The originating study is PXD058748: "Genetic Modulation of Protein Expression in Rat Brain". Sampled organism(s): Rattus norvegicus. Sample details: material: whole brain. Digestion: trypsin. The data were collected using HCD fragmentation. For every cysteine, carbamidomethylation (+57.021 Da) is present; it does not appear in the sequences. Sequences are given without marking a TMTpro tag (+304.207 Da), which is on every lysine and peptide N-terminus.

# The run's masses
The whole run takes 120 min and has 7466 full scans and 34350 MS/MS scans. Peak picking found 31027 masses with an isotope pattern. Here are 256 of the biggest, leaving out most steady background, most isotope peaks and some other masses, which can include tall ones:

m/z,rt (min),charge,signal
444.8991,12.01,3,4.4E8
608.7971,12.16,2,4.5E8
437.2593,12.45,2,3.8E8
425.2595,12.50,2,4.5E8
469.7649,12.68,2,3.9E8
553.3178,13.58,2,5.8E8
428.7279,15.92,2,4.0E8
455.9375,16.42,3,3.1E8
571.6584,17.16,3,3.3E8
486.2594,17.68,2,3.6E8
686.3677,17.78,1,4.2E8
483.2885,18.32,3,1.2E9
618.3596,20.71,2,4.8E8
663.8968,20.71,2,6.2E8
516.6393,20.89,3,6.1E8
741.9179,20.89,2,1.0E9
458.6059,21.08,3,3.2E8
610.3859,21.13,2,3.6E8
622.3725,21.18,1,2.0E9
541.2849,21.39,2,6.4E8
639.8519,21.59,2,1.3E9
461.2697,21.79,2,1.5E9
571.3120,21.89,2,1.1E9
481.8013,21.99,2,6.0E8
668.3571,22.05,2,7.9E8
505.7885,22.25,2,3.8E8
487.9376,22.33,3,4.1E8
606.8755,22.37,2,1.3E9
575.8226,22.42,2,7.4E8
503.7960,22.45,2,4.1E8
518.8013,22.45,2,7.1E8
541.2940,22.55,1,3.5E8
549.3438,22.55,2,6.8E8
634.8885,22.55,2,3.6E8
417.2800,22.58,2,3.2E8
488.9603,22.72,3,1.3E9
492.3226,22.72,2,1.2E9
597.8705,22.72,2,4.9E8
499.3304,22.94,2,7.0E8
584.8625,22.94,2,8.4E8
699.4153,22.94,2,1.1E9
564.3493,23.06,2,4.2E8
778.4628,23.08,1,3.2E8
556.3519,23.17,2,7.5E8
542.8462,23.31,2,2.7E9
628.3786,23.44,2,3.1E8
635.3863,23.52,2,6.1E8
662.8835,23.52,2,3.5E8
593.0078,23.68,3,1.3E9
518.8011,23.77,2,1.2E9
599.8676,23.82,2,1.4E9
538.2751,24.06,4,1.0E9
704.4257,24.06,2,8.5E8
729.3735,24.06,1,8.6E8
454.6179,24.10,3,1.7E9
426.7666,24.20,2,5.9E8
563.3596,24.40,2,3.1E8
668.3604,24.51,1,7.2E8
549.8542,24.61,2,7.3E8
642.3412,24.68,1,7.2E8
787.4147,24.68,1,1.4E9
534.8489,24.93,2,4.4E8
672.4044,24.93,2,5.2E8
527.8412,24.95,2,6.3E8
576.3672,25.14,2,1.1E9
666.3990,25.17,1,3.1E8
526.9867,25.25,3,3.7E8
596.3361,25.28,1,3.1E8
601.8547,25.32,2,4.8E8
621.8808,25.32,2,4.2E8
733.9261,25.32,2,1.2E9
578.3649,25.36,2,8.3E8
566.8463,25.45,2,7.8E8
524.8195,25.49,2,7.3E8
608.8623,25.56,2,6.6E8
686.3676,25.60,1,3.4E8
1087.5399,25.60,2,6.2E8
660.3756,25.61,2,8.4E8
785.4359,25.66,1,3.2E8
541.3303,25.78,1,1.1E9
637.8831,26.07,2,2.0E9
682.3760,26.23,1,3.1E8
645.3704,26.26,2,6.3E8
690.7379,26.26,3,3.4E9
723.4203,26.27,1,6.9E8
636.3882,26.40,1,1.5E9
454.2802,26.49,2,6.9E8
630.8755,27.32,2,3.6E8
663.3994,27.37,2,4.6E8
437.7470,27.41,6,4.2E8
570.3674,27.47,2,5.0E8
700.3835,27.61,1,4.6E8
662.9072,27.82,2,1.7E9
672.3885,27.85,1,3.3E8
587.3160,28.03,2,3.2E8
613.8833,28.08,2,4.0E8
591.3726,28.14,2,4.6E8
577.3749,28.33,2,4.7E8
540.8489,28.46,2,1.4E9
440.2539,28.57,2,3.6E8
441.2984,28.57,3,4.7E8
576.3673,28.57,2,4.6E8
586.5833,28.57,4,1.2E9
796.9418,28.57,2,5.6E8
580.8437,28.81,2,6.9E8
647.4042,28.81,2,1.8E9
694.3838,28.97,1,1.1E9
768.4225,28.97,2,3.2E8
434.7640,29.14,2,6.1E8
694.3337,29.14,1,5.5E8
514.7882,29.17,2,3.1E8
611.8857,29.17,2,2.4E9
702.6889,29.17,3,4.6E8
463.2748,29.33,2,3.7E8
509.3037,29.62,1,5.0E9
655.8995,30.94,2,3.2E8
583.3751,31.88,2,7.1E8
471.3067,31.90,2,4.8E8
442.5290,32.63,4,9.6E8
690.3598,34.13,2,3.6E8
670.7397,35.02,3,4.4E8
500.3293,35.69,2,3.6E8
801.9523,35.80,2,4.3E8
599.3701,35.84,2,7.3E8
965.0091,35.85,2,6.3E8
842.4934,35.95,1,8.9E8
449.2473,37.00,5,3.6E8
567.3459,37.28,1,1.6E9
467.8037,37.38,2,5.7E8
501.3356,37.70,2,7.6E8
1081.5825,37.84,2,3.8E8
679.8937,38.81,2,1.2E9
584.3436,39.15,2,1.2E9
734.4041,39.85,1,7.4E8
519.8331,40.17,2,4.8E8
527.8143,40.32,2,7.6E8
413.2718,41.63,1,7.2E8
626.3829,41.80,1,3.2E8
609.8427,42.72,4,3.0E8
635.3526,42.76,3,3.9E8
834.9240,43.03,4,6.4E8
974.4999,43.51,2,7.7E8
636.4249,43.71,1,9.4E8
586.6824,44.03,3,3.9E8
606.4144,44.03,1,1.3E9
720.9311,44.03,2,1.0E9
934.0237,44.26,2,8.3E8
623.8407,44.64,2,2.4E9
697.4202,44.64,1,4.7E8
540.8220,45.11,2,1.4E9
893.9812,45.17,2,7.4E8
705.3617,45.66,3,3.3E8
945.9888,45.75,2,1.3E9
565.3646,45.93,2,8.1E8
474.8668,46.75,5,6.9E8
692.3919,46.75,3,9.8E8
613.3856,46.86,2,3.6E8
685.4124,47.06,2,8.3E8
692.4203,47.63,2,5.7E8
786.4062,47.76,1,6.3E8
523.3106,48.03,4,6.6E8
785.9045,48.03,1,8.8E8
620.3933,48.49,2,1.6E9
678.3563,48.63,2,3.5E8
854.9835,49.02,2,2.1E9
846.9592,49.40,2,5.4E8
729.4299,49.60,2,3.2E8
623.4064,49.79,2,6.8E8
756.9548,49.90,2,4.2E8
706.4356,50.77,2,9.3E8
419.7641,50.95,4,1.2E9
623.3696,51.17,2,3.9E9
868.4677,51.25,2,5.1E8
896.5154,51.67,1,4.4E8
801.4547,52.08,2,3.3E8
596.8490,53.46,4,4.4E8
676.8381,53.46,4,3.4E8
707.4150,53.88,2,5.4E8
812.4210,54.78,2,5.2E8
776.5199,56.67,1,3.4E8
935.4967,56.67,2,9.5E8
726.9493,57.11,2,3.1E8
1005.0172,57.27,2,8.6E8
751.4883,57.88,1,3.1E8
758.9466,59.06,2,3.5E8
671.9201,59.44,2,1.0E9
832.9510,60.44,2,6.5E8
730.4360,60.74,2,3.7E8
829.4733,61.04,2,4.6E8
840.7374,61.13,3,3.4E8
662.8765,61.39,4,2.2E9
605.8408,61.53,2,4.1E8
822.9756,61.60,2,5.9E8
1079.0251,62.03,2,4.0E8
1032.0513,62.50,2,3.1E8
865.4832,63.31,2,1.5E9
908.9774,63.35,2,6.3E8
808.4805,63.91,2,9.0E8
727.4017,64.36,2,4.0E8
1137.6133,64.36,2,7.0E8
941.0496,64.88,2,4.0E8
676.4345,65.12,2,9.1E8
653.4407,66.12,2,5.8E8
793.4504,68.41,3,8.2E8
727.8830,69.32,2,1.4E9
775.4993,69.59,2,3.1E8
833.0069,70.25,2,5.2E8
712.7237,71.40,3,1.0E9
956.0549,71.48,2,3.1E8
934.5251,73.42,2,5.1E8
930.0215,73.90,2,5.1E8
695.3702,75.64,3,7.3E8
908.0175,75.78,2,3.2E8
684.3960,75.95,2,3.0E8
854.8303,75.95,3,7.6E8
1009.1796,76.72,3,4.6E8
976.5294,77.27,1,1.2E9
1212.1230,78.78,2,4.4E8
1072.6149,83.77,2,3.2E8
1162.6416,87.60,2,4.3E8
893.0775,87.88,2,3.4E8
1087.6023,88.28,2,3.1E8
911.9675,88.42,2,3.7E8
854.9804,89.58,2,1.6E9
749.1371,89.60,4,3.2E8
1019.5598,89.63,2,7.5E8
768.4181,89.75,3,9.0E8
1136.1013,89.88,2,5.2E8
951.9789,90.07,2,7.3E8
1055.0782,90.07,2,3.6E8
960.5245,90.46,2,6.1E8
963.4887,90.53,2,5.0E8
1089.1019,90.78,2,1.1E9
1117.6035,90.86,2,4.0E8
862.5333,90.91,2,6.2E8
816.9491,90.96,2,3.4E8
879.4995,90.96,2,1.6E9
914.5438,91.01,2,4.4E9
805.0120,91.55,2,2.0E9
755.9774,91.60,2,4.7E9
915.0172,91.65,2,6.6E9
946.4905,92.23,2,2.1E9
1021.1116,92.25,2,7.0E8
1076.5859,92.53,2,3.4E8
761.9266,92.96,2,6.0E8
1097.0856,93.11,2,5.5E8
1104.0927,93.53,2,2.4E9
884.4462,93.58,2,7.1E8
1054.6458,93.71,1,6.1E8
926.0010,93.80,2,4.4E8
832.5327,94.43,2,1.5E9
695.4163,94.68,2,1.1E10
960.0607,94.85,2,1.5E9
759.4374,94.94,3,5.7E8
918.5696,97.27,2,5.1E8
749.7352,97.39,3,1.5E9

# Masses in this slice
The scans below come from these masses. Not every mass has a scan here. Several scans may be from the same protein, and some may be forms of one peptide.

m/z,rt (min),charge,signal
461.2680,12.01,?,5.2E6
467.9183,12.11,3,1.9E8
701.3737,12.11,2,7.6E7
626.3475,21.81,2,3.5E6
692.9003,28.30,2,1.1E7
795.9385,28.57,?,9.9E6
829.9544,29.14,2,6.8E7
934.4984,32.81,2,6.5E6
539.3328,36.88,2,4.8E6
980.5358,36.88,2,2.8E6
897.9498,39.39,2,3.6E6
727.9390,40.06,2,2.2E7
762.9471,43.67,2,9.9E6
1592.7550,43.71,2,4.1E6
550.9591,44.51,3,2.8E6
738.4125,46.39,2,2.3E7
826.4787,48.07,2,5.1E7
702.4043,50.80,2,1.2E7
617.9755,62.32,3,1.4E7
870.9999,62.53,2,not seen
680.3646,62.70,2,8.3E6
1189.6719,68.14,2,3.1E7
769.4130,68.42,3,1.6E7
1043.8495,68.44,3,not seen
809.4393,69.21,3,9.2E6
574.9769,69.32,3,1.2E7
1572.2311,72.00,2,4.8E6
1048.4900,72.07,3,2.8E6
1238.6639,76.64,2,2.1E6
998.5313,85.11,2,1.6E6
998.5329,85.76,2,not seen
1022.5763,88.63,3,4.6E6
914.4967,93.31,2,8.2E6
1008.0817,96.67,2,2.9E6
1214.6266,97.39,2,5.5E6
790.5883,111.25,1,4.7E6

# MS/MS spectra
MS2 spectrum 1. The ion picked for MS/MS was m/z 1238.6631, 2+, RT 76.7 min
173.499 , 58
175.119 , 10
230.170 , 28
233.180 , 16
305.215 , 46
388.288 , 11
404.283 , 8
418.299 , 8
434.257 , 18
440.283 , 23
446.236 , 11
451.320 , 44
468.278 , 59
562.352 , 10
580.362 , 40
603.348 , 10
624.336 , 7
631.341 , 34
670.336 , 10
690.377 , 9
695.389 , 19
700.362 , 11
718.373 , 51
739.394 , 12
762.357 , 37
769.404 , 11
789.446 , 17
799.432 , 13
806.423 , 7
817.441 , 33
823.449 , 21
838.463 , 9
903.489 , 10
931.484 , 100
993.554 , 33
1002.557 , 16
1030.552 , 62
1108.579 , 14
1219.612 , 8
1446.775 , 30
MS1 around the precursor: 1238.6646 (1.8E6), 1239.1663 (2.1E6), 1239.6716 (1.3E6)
Leading candidate: YYSVNVPIQDGIQDEK [0.99]
Peak identities:
ion	m/z
y1	451.320
y2	580.362
y3	695.389
y4	823.449
y6	993.554
y7	1108.579
y10	1446.775
b1	468.278
b2	631.341
b3	718.373
b4	817.441
b5	931.484
b6	1030.552
y2-H2O	562.352
y4-NH3	806.423
y8-NH3	1219.612
b3-H2O	700.362
b4-H2O	799.432
a1	440.283
a2	603.348
a3	690.377
a4	789.446
a5	903.489
a6	1002.557
int(PIQDGI)	624.336
whole tag	305.215

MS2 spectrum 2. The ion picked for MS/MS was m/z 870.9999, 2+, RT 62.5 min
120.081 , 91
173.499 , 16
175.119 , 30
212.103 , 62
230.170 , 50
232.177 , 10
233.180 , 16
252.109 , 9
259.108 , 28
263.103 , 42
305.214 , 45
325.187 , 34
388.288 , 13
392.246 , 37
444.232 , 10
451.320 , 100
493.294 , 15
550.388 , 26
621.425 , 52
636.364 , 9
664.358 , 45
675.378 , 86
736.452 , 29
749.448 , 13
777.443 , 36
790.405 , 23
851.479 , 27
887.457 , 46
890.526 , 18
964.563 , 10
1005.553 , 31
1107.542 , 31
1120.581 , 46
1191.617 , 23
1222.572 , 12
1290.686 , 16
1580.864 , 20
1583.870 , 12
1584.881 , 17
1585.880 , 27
Leading candidate: STGNLLDDAVK [0.99]
Peak identities:
ion	m/z
y1	451.320
y2	550.388
y3	621.425
y4	736.452
y5	851.479
y6	964.563
y10^2+	675.378
b1	392.246
b2	493.294
b4	664.358
b5	777.443
b6	890.526
b7	1005.553
b8	1120.581
b9	1191.617
b10	1290.686
a4	636.364
a5	749.448
whole tag	305.214

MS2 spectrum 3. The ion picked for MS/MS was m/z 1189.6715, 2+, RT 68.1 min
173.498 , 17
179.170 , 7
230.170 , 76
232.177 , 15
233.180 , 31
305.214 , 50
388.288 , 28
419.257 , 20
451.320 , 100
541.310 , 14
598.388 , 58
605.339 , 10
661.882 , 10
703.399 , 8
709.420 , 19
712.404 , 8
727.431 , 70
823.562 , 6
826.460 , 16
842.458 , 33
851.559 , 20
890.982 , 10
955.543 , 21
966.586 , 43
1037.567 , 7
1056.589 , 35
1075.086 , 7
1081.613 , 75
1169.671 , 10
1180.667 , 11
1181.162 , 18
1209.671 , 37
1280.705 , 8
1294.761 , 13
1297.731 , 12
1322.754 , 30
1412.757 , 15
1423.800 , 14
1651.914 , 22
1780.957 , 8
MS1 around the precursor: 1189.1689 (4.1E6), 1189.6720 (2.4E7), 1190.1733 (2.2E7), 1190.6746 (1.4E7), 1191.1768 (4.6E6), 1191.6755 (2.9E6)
Leading candidate: NKDDQITLDEFK [0.99]
Peak identities:
ion	m/z
y1	451.320
y2	598.388
y3	727.431
y4	842.458
y5	955.543
y6	1056.589
y7	1169.671
y8	1297.731
y9	1412.757
b1	419.257
b2	851.559
b3	966.586
b4	1081.613
b5	1209.671
b6	1322.754
b6^2+	661.882
b7	1423.800
b7^2+	712.404
b9	1651.914
b9^2+	826.460
b10	1780.957
b10^2+	890.982
y3-H2O	709.420
y8-NH3	1280.705
b7-H2O^2+	703.399
a2	823.562
a6	1294.761
parent-H2O^2+	1180.667
parent-NH3^2+	1181.162
whole tag	305.214

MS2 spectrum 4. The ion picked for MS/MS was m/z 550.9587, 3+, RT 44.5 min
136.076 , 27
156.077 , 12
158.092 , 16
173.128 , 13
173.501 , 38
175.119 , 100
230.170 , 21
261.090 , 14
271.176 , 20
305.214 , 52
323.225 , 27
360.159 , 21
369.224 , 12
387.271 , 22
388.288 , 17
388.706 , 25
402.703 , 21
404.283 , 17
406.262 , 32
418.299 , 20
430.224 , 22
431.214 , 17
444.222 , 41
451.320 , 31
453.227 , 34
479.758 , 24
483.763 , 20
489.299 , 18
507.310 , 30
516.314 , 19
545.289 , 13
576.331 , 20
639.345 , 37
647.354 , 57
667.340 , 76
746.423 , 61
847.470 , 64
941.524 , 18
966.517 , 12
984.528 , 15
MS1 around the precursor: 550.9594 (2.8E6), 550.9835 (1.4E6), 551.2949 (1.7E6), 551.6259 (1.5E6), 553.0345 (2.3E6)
Leading candidate: TTCHTVMEVLR [0.99]
Peak identities:
ion	m/z
y1	175.119
y3	387.271
y4	516.314
y5	647.354
y6	746.423
y7	847.470
y8	984.528
b1	406.262
b2	507.310
b3	667.340
b4^2+	402.703
b5^2+	453.227
y1-NH3	158.092
y2-NH3	271.176
y8-H2O	966.517
y8-H2O^2+	483.763
b2-H2O	489.299
b5-H2O^2+	444.222
a3	639.345
parent-NH3^3+	545.289
int(ME)	261.090
int(VME)	360.159
whole tag	305.214

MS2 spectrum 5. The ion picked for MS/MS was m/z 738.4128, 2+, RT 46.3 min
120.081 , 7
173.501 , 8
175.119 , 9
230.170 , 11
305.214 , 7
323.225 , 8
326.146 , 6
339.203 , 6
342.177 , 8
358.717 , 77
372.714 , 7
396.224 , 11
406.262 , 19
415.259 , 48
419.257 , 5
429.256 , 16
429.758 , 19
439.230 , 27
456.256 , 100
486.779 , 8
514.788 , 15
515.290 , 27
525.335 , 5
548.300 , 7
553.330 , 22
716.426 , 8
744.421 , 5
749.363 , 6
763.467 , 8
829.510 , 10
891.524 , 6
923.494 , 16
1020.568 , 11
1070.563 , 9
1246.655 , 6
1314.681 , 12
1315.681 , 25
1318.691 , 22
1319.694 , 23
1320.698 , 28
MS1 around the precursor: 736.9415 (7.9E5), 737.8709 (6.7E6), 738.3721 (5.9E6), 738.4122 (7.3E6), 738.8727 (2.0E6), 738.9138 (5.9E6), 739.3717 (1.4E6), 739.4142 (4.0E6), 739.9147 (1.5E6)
Leading candidate: TFPIQEPPSR [0.99]
Peak identities:
ion	m/z
y1	175.119
y4	456.256
y8	923.494
y9	1070.563
b1	406.262
b2	553.330
b4	763.467
b5	891.524
b6	1020.568
y3-NH3	342.177
y4-NH3	439.230
a2	525.335
int(PIQ)	339.203
imm(F)	120.081
whole tag	305.214

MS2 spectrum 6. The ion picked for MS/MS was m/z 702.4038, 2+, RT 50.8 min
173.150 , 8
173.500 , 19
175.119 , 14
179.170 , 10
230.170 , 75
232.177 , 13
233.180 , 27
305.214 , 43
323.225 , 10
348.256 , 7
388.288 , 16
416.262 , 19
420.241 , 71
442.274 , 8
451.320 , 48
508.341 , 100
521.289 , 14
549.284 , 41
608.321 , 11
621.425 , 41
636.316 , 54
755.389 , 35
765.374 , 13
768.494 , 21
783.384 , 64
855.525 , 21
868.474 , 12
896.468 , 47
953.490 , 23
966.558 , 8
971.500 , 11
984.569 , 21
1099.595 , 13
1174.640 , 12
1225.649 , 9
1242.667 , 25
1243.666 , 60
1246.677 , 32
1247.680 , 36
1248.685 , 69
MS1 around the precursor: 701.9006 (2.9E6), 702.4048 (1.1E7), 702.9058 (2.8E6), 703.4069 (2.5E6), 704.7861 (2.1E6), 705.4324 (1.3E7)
Leading candidate: DESFLGK [0.99]
Peak identities:
ion	m/z
y1	451.320
y2	508.341
y3	621.425
y4	768.494
y5	855.525
y6	984.569
b1	420.241
b2	549.284
b3	636.316
b4	783.384
b5	896.468
b6	953.490
y6-H2O	966.558
b4-H2O	765.374
a2	521.289
a3	608.321
a4	755.389
a5	868.474
whole tag	305.214

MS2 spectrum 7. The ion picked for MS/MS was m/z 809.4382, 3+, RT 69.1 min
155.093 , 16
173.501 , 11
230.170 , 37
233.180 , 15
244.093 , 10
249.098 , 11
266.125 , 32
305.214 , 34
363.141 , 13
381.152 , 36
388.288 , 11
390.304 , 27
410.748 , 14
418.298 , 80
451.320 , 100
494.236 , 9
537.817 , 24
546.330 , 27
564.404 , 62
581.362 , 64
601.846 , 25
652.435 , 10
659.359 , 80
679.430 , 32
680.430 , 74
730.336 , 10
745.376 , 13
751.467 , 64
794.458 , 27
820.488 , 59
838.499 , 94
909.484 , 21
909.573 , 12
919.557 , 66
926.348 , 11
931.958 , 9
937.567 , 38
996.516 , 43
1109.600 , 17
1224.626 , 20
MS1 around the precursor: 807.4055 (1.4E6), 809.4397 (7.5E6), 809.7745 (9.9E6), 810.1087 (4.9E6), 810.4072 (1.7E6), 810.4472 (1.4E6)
Leading candidate: IYVASVHQDLSDDDIK [0.99]
Peak identities:
ion	m/z
y1	451.320
y2	564.404
y3	679.430
y4	794.458
y5	909.484
y6	996.516
y7	1109.600
y8	1224.626
y10^2+	745.376
b1	418.298
b2	581.362
b3	680.430
b4	751.467
b5	838.499
b6	937.567
b7^2+	537.817
b8^2+	601.846
b9^2+	659.359
b14^2+	931.958
b5-H2O	820.488
b6-H2O	919.557
a1	390.304
a3	652.435
a6	909.573
int(QD)	244.093
int(HQ)	266.125
int(HQD)	381.152
int(HQDL)	494.236
whole tag	305.214

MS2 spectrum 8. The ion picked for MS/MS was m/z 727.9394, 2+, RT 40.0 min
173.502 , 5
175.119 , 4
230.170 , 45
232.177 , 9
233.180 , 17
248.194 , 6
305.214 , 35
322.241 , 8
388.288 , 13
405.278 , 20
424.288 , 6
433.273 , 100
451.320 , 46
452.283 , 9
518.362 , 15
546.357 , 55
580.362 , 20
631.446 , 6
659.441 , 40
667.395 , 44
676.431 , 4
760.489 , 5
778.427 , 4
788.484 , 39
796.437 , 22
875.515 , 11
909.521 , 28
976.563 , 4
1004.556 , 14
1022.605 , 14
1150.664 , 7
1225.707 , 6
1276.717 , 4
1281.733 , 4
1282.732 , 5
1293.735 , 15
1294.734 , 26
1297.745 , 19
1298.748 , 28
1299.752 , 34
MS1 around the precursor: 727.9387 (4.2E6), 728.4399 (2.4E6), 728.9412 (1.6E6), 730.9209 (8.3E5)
Leading candidate: QILESEK [0.99]
Peak identities:
ion	m/z
y1	451.320
y2	580.362
y3	667.395
y4	796.437
y5	909.521
y6	1022.605
b1	433.273
b2	546.357
b3	659.441
b4	788.484
b5	875.515
b6	1004.556
y4-H2O	778.427
a1	405.278
a2	518.362
a3	631.446
a4	760.489
a6	976.563
whole tag	305.214

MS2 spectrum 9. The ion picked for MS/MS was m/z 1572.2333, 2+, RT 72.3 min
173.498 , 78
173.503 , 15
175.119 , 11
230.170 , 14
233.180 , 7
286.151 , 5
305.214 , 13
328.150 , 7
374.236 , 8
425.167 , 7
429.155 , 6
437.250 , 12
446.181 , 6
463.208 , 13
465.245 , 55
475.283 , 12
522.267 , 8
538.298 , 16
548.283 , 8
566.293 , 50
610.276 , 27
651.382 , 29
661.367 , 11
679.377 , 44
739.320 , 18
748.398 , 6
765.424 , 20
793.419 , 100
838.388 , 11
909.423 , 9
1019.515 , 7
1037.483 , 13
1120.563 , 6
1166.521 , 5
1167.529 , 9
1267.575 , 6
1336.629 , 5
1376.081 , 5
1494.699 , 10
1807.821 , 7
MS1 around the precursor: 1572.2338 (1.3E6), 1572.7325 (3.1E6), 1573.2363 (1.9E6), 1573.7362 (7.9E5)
Leading candidate: CTLNPETSEPTDNLTEQAVEFCQR [0.99]
Peak identities:
ion	m/z
y1	175.119
y3	463.208
y4	610.276
y5	739.320
y6	838.388
y7	909.423
y8	1037.483
y9	1166.521
y10	1267.575
y12	1494.699
y15	1807.821
b1	465.245
b2	566.293
b3	679.377
b4	793.419
b6	1019.515
b7	1120.563
b9	1336.629
y2-NH3	286.151
y3-NH3	446.181
b2-H2O	548.283
b3-H2O	661.367
a1	437.250
a2	538.298
a3	651.382
a4	765.424
int(PET)	328.150
whole tag	305.214

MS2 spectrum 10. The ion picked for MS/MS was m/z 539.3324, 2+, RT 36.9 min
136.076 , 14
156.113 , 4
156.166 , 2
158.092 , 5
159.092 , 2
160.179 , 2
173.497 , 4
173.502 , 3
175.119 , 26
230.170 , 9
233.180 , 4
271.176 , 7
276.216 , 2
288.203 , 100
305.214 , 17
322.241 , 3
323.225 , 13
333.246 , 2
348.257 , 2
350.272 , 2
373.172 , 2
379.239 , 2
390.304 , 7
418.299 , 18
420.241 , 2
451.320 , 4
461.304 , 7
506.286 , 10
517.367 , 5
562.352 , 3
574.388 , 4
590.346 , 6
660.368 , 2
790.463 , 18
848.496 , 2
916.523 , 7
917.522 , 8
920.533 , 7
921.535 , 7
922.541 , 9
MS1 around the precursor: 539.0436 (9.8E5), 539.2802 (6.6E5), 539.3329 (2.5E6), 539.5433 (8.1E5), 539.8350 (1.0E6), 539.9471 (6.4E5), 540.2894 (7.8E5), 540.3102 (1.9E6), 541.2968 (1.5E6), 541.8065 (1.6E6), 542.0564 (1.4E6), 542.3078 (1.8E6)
Leading candidate: IVGTDIR [0.65]; alternatively other [0.35]
Peak identities:
ion	m/z
y1	175.119
y2	288.203
y6	660.368
b1	418.299
b2	517.367
b3	574.388
b5	790.463
y1-NH3	158.092
y2-NH3	271.176
a1	390.304
int(VGTD)	373.172
whole tag	305.214

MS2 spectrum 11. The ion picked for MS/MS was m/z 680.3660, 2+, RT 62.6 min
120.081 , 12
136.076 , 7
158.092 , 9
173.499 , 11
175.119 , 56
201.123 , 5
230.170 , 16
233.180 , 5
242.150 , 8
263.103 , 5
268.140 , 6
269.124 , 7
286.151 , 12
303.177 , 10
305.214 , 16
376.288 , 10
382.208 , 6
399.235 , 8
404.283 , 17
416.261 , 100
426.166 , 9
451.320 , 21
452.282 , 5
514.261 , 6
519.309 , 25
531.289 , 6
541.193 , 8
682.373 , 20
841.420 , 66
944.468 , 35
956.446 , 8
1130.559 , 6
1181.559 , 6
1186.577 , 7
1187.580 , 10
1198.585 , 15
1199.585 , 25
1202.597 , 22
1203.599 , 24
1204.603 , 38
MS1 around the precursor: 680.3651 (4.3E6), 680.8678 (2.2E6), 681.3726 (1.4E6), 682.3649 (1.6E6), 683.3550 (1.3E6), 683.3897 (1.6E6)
Leading candidate: VDYFDLQR [0.99]
Peak identities:
ion	m/z
y1	175.119
y2	303.177
y3	416.261
y4	531.289
y6	841.420
y7	956.446
b1	404.283
b2	519.309
b3	682.373
b5	944.468
y1-NH3	158.092
y2-NH3	286.151
y3-NH3	399.235
y4-NH3	514.261
a1	376.288
int(LQ)	242.150
int(FD)	263.103
int(DYF)	426.166
int(DYFD)	541.193
imm(F)	120.081
imm(Y)	136.076
whole tag	305.214

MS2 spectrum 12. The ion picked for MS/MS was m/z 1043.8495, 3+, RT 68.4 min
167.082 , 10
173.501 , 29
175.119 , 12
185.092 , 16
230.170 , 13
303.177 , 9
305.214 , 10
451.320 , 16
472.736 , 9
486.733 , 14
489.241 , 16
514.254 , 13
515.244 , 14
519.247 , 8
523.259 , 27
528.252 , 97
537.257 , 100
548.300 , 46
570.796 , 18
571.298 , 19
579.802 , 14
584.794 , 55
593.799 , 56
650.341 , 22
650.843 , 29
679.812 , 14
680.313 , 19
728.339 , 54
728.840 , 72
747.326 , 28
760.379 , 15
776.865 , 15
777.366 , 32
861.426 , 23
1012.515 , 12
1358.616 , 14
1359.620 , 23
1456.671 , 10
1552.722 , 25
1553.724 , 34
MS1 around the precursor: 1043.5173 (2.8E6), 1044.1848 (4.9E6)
Leading candidate: GGEPDM(ox)ETLILTPPPGTAGLDEEGEAGR [0.90]
Peak identities:
ion	m/z
y1	175.119
y3	303.177
y5	489.241
y7	747.326
y14	1358.616
y14^2+	679.812
y15^2+	728.339
y16	1552.722
y16^2+	776.865
b3	548.300
b5	760.379
whole tag	305.214
y14^2+ isotope	680.313
y15^2+ isotope	728.840
y16 isotope	1553.724

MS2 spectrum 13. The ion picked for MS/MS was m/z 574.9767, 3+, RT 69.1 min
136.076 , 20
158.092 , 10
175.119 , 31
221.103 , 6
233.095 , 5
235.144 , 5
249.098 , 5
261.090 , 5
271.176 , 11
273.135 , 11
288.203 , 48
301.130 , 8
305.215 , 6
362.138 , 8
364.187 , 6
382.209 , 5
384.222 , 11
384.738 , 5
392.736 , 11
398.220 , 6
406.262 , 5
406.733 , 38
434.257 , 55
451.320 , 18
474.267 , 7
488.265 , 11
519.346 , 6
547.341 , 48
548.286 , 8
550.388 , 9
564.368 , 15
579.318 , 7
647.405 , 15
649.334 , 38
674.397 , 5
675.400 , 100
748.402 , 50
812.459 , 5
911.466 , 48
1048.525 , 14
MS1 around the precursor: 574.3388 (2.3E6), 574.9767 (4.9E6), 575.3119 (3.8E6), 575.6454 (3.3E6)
Leading candidate: ELQHYVTMELR [0.99]
Peak identities:
ion	m/z
y1	175.119
y2	288.203
y4	548.286
y5	649.334
y6	748.402
y7	911.466
y8	1048.525
b1	434.257
b2	547.341
b3	675.400
b4	812.459
b4^2+	406.733
b5^2+	488.265
y1-NH3	158.092
y2-NH3	271.176
b4-NH3^2+	398.220
b7-H2O^2+	579.318
a1	406.262
a2	519.346
a3	647.405
int(TM)	233.095
int(ME)	261.090
int(HY-CO)	273.135
int(HY)	301.130
int(TME)	362.138
int(YVT)	364.187
imm(Y)	136.076
whole tag	305.215

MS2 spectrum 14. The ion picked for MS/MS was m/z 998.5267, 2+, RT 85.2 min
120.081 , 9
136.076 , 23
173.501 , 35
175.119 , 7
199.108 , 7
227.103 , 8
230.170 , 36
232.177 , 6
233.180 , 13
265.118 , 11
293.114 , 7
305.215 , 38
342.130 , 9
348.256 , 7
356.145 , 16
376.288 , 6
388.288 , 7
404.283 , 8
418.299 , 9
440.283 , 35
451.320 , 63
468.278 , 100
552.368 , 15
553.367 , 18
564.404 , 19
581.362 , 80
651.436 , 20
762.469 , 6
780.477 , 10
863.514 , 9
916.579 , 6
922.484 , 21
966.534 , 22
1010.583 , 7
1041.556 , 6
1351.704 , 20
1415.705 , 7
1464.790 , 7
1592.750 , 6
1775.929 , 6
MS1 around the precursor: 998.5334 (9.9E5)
Leading candidate: YLPEDFM(ox)ESLK [0.90]
Peak identities:
ion	m/z
y1	451.320
y2	564.404
y3	651.436
y4	780.477
y9	1415.705
b1	468.278
b2	581.362
b5	922.484
y4-H2O	762.469
y5-CH4SO	863.514
y6-CH4SO	1010.583
y9-CH4SO	1351.704
y10-CH4SO	1464.790
a1	440.283
a2	553.367
parent-CH4SO^2+	966.534
int(PE-CO)	199.108
int(PE)	227.103
int(PED)	342.130
imm(F)	120.081
imm(Y)	136.076
whole tag	305.215

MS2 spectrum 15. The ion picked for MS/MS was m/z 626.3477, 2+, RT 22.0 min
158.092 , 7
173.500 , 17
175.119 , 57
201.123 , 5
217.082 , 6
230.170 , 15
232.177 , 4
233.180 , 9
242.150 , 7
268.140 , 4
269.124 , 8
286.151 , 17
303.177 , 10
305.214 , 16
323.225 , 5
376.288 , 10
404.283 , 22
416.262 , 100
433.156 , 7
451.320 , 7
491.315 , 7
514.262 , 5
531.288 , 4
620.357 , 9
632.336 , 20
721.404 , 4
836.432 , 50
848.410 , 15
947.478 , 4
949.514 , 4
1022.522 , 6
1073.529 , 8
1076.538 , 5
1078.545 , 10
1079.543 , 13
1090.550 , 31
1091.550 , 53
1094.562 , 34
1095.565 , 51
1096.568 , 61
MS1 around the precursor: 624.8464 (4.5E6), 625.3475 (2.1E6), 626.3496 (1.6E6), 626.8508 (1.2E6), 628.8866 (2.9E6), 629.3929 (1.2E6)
Leading candidate: VSETDIQR [0.99]
Peak identities:
ion	m/z
y1	175.119
y2	303.177
y3	416.262
y4	531.288
y5	632.336
y7	848.410
b1	404.283
b2	491.315
b3	620.357
b4	721.404
b5	836.432
b6	949.514
y1-NH3	158.092
y2-NH3	286.151
y4-NH3	514.262
a1	376.288
int(SE)	217.082
int(IQ)	242.150
int(SETD)	433.156
whole tag	305.214

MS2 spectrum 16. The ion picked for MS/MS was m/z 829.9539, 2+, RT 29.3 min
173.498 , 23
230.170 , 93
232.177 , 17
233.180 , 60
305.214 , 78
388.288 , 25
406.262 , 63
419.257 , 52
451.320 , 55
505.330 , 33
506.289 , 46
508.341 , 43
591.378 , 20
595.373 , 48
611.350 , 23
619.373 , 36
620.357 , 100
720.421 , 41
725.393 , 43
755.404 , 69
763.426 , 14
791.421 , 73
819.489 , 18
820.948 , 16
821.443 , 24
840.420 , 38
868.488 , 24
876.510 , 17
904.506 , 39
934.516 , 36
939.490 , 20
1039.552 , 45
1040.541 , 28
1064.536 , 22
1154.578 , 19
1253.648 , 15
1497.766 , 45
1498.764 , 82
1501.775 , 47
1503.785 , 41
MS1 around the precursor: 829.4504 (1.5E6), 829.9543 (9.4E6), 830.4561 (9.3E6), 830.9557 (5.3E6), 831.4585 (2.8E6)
Leading candidate: TVDGNVNGM(ox)K [0.98]
Peak identities:
ion	m/z
y1	451.320
y5	868.488
y7	1039.552
y8	1154.578
y9	1253.648
b1	406.262
b2	505.330
b3	620.357
b5	791.421
y3-CH4SO	591.378
a5	763.426
parent-H2O^2+	820.948
parent-NH3^2+	821.443
whole tag	305.214

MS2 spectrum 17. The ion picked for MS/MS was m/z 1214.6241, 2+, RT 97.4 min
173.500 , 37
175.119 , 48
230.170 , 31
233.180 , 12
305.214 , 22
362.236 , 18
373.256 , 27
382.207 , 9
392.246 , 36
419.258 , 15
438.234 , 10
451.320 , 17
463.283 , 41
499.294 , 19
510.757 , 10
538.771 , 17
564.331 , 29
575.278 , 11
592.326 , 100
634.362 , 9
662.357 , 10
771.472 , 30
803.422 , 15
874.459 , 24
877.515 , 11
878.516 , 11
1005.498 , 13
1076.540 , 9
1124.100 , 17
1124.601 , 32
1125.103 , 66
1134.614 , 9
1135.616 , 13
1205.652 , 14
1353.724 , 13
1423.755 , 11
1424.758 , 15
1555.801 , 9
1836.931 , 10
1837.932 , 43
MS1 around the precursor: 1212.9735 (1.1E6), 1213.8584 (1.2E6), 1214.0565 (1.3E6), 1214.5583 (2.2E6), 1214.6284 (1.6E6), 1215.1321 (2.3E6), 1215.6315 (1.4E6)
Leading candidate: SAEPNAMAFAAGETFLVLER [0.99]
Peak identities:
ion	m/z
y1	175.119
y7	877.515
y10	1134.614
y11	1205.652
y13	1423.755
y17	1836.931
b1	392.246
b2	463.283
b3	592.326
b5	803.422
b6	874.459
b7	1005.498
b8	1076.540
a3	564.331
whole tag	305.214
y7 isotope	878.516
y13 isotope	1424.758

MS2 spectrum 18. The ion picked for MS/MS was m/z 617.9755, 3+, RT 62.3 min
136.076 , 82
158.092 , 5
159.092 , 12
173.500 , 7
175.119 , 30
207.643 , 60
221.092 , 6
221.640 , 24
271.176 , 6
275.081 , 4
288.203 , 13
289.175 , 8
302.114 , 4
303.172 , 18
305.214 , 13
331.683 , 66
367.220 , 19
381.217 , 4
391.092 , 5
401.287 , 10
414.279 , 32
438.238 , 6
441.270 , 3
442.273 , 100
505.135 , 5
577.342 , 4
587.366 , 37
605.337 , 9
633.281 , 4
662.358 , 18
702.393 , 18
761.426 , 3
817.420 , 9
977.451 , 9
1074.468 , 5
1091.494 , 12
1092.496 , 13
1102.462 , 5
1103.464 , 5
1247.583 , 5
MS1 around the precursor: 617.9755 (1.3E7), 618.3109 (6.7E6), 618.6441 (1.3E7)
Leading candidate: HYGVNCDDWLLR [0.99]
Peak identities:
ion	m/z
y1	175.119
y2	288.203
y3	401.287
y4	587.366
y5	702.393
y6	817.420
y7	977.451
y8	1091.494
y10	1247.583
b1	442.273
b1^2+	221.640
b2	605.337
b2^2+	303.172
b3	662.358
b3^2+	331.683
b4	761.426
b4^2+	381.217
b5^2+	438.238
b8^2+	633.281
y1-NH3	158.092
y2-NH3	271.176
y8-NH3	1074.468
a1	414.279
a2	577.342
int(YG)	221.092
int(NC)	275.081
int(DW)	302.114
int(CDD)	391.092
int(NCDD)	505.135
imm(Y)	136.076
imm(W)	159.092
whole tag	305.214
y8 isotope	1092.496

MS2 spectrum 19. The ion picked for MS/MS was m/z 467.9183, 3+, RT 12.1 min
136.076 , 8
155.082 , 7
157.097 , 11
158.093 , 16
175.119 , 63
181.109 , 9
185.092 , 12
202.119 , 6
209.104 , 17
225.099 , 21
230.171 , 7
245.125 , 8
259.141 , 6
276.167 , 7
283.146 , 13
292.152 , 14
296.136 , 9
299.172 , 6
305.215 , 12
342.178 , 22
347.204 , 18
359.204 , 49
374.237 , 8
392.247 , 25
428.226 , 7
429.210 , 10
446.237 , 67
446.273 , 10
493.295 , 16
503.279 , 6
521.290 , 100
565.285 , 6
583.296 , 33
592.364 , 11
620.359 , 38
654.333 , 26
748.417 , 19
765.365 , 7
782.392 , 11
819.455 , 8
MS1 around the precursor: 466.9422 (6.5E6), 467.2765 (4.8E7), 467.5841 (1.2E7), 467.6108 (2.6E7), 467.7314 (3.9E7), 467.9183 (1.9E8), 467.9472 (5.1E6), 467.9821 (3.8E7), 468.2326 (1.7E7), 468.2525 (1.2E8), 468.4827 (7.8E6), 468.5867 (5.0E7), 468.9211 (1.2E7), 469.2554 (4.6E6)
Leading candidate: SEVQAHSPSR [0.99]
Peak identities:
ion	m/z
y1	175.119
y3	359.204
y4	446.237
y5	583.296
y5^2+	292.152
y6	654.333
y7	782.392
b1	392.247
b2	521.290
b3	620.359
b4	748.417
b5	819.455
y1-NH3	158.093
y2-NH3	245.125
y3-NH3	342.178
y4-H2O	428.226
y4-NH3	429.210
y5-H2O	565.285
y5-H2O^2+	283.146
y7-NH3	765.365
b2-H2O	503.279
a2	493.295
a3	592.364
int(SP-CO)	157.097
int(AH-CO)	181.109
int(SP)	185.092
int(AH)	209.104
int(HS)	225.099
int(AHS)	296.136
int(VQA)	299.172
whole tag	305.215

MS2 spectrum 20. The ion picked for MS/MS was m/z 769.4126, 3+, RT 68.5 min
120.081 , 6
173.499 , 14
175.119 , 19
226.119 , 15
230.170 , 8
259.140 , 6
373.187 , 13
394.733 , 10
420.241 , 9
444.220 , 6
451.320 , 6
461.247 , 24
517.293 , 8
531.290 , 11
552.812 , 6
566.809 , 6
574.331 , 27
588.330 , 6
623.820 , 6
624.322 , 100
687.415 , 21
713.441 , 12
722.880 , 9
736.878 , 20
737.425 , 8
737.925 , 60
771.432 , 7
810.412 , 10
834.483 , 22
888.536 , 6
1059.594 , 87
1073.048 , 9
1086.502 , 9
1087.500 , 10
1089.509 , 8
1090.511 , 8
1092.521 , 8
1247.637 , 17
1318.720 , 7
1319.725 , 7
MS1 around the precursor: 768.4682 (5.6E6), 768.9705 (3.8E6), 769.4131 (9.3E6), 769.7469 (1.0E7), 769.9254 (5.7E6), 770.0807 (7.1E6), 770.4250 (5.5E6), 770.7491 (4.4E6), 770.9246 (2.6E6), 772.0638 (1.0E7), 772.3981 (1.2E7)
Leading candidate: RPTEICADPQFIIGGATR [0.99]
Peak identities:
ion	m/z
y1	175.119
y5	461.247
y6	574.331
y7	687.415
y8	834.483
y10	1059.594
b4^2+	394.733
b6^2+	531.290
b7^2+	566.809
b8	1247.637
b8^2+	624.322
b10^2+	736.878
b11^2+	810.412
y2-NH3	259.140
y5-NH3	444.220
b4-NH3	771.432
int(PQ)	226.119
int(PQF)	373.187
imm(F)	120.081

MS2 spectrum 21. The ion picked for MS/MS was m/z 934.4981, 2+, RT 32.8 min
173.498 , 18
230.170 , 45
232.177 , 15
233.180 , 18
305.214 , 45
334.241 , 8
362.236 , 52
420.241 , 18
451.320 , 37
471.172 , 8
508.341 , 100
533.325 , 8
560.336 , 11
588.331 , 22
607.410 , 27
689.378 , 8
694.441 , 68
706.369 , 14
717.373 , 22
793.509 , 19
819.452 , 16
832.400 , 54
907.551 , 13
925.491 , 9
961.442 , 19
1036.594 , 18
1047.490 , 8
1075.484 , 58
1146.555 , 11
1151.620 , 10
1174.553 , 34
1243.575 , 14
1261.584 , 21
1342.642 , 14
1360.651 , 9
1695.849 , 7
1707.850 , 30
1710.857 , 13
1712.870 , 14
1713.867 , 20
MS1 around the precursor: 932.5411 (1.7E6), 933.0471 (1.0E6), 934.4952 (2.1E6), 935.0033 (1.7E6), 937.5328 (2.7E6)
Leading candidate: GPEEDENVSVGK [0.99]
Peak identities:
ion	m/z
y1	451.320
y2	508.341
y3	607.410
y4	694.441
y5	793.509
y6	907.551
y7	1036.594
y8	1151.620
b1	362.236
b3	588.331
b4	717.373
b5	832.400
b6	961.442
b7	1075.484
b8	1174.553
b9	1261.584
b10	1360.651
b9-H2O	1243.575
b10-H2O	1342.642
a1	334.241
a3	560.336
a4	689.378
a7	1047.490
a8	1146.555
parent-H2O^2+	925.491
int(PEED)	471.172
whole tag	305.214

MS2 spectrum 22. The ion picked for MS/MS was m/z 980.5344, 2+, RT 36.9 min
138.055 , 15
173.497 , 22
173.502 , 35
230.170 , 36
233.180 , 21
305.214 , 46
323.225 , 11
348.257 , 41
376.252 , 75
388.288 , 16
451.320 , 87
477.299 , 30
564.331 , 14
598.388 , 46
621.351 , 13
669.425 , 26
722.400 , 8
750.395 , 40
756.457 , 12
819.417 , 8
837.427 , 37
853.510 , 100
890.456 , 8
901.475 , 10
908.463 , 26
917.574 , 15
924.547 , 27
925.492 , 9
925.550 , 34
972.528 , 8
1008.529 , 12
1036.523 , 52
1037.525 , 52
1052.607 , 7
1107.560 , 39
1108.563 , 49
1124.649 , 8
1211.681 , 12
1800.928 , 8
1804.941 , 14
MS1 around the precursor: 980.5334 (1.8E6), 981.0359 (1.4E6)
Leading candidate: ATSGESAQAPSAFK [0.99]
Peak identities:
ion	m/z
y1	451.320
y2	598.388
y3	669.425
y4	756.457
y5	853.510
y6	924.547
y7	1052.607
b1	376.252
b2	477.299
b3	564.331
b4	621.351
b5	750.395
b6	837.427
b7	908.463
b8	1036.523
b9	1107.560
b6-H2O	819.417
b7-H2O	890.456
a1	348.257
a5	722.400
a8	1008.529
whole tag	305.214
b8 isotope	1037.525
b9 isotope	1108.563

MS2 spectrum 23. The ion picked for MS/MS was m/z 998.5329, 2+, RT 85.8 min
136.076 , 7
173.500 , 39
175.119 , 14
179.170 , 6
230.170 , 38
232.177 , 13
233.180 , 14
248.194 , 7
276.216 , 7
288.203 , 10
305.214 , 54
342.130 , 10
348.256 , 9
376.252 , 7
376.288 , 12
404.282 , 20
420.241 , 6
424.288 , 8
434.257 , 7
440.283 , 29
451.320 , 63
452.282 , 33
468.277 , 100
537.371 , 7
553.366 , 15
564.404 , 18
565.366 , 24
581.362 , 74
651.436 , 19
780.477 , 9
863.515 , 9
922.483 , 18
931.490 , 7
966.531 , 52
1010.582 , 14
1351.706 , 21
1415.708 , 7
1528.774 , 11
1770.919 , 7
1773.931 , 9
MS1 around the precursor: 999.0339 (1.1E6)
Same precursor as scan 14. Recurring here: scan 14's b1, b2, b5, y1, y2, y3, y4 and y9.
Leading candidate: YLPEDFM(ox)ESLK [0.99]
Peak identities:
ion	m/z
y1	451.320
y2	564.404
y3	651.436
y4	780.477
y9	1415.708
y10	1528.774
b1	468.277
b2	581.362
b5	922.483
y5-CH4SO	863.515
y6-CH4SO	1010.582
y9-CH4SO	1351.706
a1	440.283
a2	553.366
parent-CH4SO^2+	966.531
int(PED)	342.130
imm(Y)	136.076
whole tag	305.214

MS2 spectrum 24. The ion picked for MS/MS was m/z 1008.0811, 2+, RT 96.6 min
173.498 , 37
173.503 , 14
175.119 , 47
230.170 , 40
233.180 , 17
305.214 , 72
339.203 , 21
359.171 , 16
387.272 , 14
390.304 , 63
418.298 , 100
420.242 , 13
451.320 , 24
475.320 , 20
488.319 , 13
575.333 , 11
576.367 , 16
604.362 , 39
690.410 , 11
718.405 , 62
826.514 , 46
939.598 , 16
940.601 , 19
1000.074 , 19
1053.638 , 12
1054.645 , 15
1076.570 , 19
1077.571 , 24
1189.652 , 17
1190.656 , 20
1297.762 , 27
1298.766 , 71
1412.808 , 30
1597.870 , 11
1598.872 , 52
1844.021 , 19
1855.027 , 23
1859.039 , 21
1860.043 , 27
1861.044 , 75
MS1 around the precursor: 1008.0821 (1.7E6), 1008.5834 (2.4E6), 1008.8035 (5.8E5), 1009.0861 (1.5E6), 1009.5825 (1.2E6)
Leading candidate: IGENPFNLPLQTLVR [0.99]
Peak identities:
ion	m/z
y1	175.119
y3	387.272
y4	488.319
y7	826.514
y8	939.598
y9	1053.638
y11	1297.762
y14	1597.870
b1	418.298
b2	475.320
b3	604.362
b4	718.405
b7	1076.570
b8	1189.652
a1	390.304
a3	576.367
a4	690.410
int(PLQ)	339.203
int(NPF)	359.171
whole tag	305.214
y9 isotope	1054.645
b7 isotope	1077.571
b8 isotope	1190.656

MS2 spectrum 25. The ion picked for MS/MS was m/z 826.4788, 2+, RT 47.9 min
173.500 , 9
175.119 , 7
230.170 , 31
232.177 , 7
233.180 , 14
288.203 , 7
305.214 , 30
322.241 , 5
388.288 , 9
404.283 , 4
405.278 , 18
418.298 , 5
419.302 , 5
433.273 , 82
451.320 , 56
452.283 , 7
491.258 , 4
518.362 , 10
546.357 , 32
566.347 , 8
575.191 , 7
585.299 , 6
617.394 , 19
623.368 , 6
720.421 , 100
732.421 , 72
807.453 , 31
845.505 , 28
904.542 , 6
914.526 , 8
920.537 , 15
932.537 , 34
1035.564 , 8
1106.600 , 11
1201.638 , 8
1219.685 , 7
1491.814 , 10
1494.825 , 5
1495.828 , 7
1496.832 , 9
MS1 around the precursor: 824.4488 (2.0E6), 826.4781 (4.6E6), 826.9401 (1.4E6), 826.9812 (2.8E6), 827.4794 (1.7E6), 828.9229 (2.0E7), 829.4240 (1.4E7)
Leading candidate: QIADLSPGDK [0.99]
Peak identities:
ion	m/z
y1	451.320
y2	566.347
y3	623.368
y4	720.421
y5	807.453
y6	920.537
y7	1035.564
y8	1106.600
y9	1219.685
b1	433.273
b2	546.357
b3	617.394
b4	732.421
b5	845.505
b6	932.537
b9	1201.638
b6-H2O	914.526
a1	405.278
a2	518.362
a6	904.542
whole tag	305.214

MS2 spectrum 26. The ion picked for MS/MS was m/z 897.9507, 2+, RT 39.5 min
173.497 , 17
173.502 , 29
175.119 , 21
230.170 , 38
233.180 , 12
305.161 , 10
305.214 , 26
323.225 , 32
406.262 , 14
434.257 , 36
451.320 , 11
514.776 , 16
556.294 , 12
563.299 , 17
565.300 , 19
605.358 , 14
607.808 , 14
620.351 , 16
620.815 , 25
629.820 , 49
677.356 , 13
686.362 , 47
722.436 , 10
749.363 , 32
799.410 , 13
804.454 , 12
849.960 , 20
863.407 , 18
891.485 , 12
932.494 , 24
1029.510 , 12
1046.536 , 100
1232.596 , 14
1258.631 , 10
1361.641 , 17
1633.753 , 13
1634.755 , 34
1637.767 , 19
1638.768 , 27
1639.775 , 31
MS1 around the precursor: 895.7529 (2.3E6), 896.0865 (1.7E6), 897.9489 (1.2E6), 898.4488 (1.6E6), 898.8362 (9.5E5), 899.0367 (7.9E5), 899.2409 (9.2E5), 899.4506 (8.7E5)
Leading candidate: EEADNPNTGIGAFR [0.99]
Peak identities:
ion	m/z
y1	175.119
y6	620.351
y9	932.494
y10	1046.536
y13	1361.641
b1	434.257
b2	563.299
b4	749.363
b5	863.407
y2-NH3	305.161
y10-NH3	1029.510
a1	406.262
whole tag	305.214

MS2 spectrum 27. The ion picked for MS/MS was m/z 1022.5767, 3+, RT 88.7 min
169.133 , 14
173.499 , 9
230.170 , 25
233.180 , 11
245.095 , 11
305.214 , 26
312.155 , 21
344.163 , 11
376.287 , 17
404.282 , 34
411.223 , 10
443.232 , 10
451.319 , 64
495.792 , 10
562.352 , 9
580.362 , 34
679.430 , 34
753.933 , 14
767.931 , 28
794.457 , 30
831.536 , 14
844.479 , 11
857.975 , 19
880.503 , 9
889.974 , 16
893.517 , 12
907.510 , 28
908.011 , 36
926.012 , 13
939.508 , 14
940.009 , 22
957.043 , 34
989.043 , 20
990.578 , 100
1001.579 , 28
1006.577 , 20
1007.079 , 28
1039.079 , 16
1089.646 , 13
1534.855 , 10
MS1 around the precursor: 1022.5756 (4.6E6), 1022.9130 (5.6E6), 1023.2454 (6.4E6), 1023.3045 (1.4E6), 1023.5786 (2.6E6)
Leading candidate: VGTLRPPEGPPEPM(ox)VVVPVDVEK [0.99]
Peak identities:
ion	m/z
y1	451.319
y2	580.362
y3	679.430
y4	794.457
y6	990.578
y6^2+	495.792
y7	1089.646
b1	404.282
b3	562.352
b5	831.536
b12	1534.855
b12^2+	767.931
b14^2+	889.974
b15^2+	939.508
b16^2+	989.043
a1	376.287
int(PM(ox))	245.095
int(PVD)	312.155
int(PM(ox)V)	344.163
int(VPVD)	411.223
int(PM(ox)VV)	443.232
whole tag	305.214
b15^2+ isotope	940.009

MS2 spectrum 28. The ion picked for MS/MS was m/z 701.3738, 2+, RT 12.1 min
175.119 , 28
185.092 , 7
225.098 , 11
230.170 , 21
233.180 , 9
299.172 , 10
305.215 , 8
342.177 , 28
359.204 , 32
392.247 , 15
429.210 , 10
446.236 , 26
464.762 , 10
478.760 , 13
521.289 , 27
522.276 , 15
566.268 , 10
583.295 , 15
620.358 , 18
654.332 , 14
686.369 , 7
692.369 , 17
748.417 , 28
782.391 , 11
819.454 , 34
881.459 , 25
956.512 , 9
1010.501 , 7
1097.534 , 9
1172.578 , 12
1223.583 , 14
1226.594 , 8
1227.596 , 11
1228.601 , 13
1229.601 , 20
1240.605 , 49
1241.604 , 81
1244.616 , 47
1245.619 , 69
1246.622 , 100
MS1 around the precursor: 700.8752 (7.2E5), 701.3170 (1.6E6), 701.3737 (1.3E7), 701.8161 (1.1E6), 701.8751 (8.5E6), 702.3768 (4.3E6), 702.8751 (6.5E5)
Same neutral mass as scan 19, at another charge and at about the same time. Recurring here: that scan's b4, b5, y1, y3, y4, y5, y6 and y7.
Leading candidate: SEVQAHSPSR [0.99]
Peak identities:
ion	m/z
y1	175.119
y3	359.204
y4	446.236
y5	583.295
y6	654.332
y7	782.391
y8	881.459
y9	1010.501
b1	392.247
b2	521.289
b3	620.358
b4	748.417
b5	819.454
b6	956.512
b6^2+	478.760
b7^2+	522.276
y3-NH3	342.177
y4-NH3	429.210
y5-NH3	566.268
parent-H2O^2+	692.369
int(SP)	185.092
int(HS)	225.098
int(VQA)	299.172
whole tag	305.215

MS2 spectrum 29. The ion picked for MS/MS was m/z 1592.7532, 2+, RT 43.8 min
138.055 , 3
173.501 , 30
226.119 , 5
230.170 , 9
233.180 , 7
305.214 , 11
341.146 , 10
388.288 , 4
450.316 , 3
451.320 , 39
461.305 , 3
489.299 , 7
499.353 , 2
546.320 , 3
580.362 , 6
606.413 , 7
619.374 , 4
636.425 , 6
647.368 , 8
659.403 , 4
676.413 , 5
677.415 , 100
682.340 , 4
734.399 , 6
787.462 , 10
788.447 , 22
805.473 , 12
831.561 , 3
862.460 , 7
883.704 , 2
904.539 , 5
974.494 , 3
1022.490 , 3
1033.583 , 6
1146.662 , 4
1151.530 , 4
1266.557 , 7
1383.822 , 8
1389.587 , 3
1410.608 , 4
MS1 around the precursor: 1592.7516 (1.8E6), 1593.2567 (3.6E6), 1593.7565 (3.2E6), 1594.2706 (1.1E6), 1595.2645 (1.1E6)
Leading candidate: PSGTSQCEDGSAGCPQDLEVQPEK [0.99]
Peak identities:
ion	m/z
y1	451.320
y2	580.362
y3	677.415
y4	805.473
y5	904.539
y6	1033.583
y7	1146.662
b2	489.299
b3	546.320
b4	647.368
b5	734.399
b6	862.460
b7	1022.490
b8	1151.530
b9	1266.557
b11	1410.608
y3-H2O	659.403
y4-H2O	787.462
y4-NH3	788.447
a2	461.305
a4	619.374
int(PQ)	226.119
int(PQD)	341.146
int(PQDLEV)	682.340
whole tag	305.214

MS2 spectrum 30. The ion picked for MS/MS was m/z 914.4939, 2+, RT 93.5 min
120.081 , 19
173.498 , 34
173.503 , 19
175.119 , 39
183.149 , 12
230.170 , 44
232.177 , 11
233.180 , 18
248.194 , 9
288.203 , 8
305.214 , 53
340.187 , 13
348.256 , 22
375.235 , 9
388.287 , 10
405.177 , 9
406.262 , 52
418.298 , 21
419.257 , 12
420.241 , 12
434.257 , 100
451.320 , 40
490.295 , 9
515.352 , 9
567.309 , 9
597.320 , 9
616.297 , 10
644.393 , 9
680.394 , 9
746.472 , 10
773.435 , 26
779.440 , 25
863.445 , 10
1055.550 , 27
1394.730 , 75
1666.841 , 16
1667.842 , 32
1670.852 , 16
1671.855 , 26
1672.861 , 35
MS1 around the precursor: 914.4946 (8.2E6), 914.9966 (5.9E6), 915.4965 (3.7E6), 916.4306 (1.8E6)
Leading candidate: EPLEFEQYLSLR [0.99]
Peak identities:
ion	m/z
y1	175.119
y2	288.203
y3	375.235
y6	779.440
y8	1055.550
y11	1394.730
b1	434.257
b3	644.393
b4	773.435
a1	406.262
int(PLE)	340.187
int(FEQ)	405.177
int(PLEFE)	616.297
imm(F)	120.081
whole tag	305.214

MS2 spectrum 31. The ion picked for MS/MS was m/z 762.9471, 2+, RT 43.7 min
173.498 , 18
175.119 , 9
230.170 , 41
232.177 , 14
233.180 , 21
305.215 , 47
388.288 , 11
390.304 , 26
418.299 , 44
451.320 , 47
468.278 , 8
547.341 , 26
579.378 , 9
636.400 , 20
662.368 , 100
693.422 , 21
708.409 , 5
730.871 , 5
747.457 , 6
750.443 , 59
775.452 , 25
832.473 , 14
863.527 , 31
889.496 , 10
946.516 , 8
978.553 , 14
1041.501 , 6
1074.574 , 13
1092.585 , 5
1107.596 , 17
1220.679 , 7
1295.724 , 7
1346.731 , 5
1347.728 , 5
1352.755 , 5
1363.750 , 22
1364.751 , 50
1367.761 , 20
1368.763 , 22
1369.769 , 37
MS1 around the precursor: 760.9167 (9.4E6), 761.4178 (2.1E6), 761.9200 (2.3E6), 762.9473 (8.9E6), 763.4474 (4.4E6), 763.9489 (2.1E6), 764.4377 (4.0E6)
Leading candidate: IEEVGGGQK [0.60]; alternatively EIEVGGGQK [0.15]; alternatively other [0.25]
Peak identities for the first candidate:
ion	m/z
y1	451.320
y2	579.378
y3	636.400
y4	693.422
y5	750.443
y7	978.553
y8	1107.596
b1	418.299
b2	547.341
b4	775.452
b5	832.473
b6	889.496
b7	946.516
b8	1074.574
a1	390.304
a4	747.457
whole tag	305.215

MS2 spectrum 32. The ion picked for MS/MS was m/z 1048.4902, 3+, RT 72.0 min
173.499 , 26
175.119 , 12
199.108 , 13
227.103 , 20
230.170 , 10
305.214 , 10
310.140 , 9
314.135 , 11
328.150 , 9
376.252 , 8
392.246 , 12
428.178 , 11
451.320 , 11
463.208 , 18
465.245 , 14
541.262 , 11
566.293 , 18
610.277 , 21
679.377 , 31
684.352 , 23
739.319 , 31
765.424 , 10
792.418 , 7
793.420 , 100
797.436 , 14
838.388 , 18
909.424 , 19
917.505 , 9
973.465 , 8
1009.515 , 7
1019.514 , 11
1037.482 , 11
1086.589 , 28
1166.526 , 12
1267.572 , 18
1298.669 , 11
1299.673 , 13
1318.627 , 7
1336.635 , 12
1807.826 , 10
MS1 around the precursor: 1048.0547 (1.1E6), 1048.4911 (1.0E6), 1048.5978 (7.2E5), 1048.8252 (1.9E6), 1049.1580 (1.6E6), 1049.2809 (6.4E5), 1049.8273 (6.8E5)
Same neutral mass as scan 9, at another charge and at about the same time. Shared peaks include that scan's y4, y5, y6, y7, y8, y9, y10 and y15.
Leading candidate: CTLNPETSEPTDNLTEQAVEFCQR [0.99]
Peak identities:
ion	m/z
y1	175.119
y3	463.208
y4	610.277
y5	739.319
y6	838.388
y7	909.424
y8	1037.482
y9	1166.526
y10	1267.572
y15	1807.826
b1	465.245
b2	566.293
b3	679.377
b4	793.420
b6	1019.514
b9	1336.635
b9-H2O	1318.627
a4	765.424
int(PT)	199.108
int(PE)	227.103
int(PET-H2O)	310.140
int(SEP)	314.135
int(PET)	328.150
int(PTDN)	428.178
int(PTDNL)	541.262
whole tag	305.214

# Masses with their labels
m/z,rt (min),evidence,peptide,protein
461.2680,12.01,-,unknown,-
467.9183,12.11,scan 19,SEVQAHSPSR,Map2
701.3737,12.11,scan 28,SEVQAHSPSR,Map2
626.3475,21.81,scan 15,VSETDIQR,Scg5
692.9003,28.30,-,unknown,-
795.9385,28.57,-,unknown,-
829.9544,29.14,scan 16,TVDGNVNGM(ox)K,Bltp1
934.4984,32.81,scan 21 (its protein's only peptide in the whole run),GPEEDENVSVGK,Slc6a5 (rests on one peptide)
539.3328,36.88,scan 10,IVGTDIR (uncertain),"Rnf123, if the peptide is right"
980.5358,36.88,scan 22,ATSGESAQAPSAFK,Map2
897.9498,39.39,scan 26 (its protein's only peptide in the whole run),EEADNPNTGIGAFR,Lix1l (rests on one peptide)
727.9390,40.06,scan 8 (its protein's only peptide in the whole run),QILESEK,Tbca (rests on one peptide)
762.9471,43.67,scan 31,IEEVGGGQK (uncertain),-
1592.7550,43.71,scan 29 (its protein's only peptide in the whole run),PSGTSQCEDGSAGCPQDLEVQPEK,Cbs (rests on one peptide)
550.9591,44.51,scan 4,TTCHTVMEVLR,Mtor
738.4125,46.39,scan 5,TFPIQEPPSR,Ajm1
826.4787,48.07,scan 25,QIADLSPGDK,Nckipsd
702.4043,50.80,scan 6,DESFLGK,a variant or close relative of Parva
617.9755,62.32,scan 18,HYGVNCDDWLLR,Synj1
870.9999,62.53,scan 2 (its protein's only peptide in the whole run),STGNLLDDAVK,Gas2 (rests on one peptide)
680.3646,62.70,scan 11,VDYFDLQR,Rnf123
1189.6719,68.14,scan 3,NKDDQITLDEFK,Vsnl1
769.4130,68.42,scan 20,RPTEICADPQFIIGGATR,Capn2
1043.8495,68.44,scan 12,GGEPDM(ox)ETLILTPPPGTAGLDEEGEAGR,Ajm1
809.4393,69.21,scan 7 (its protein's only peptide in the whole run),IYVASVHQDLSDDDIK,Puf60 (rests on one peptide)
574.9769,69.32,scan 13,ELQHYVTMELR,Mtor
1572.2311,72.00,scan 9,CTLNPETSEPTDNLTEQAVEFCQR,Acsbg1
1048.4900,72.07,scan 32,CTLNPETSEPTDNLTEQAVEFCQR,Acsbg1
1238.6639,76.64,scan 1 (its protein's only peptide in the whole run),YYSVNVPIQDGIQDEK,Hdac8 (rests on one peptide)
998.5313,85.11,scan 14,YLPEDFM(ox)ESLK,Ptk2b
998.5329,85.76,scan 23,YLPEDFM(ox)ESLK,Ptk2b
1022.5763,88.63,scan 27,VGTLRPPEGPPEPM(ox)VVVPVDVEK,Ptk2b
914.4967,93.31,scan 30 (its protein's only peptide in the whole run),EPLEFEQYLSLR,Dnajc13 (rests on one peptide)
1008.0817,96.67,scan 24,IGENPFNLPLQTLVR,Tyro3
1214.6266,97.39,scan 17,SAEPNAMAFAAGETFLVLER,Nckipsd
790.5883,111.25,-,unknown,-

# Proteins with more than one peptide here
- Scans 4 and 13: 2 peptides of Serine/threonine-protein kinase mTOR (Mtor, P42346). These scans cover residues 43-53 and 2398-2408 of its 2549 residues.
- Scans 5 and 12: 2 peptides of Apical junction component 1 homolog (Ajm1, D3ZTF0). These scans cover residues 333-342 and 863-890 of its 974 residues.
- Scans 14, 23 and 27: 2 peptides of Protein-tyrosine kinase 2-beta (Ptk2b, P70600). These scans cover residues 13-35 and 135-145 of its 1009 residues.
- Scans 17 and 25: 2 peptides of NCK interacting protein with SH3 domain (Nckipsd, D3ZWX4). These scans cover residues 67-86 and 695-704 of its 771 residues.
- Scans 19, 22 and 28: 2 peptides of Microtubule-associated protein 2 (Map2, P15146). These scans cover residues 1481-1490 and 1515-1528 of its 1861 residues.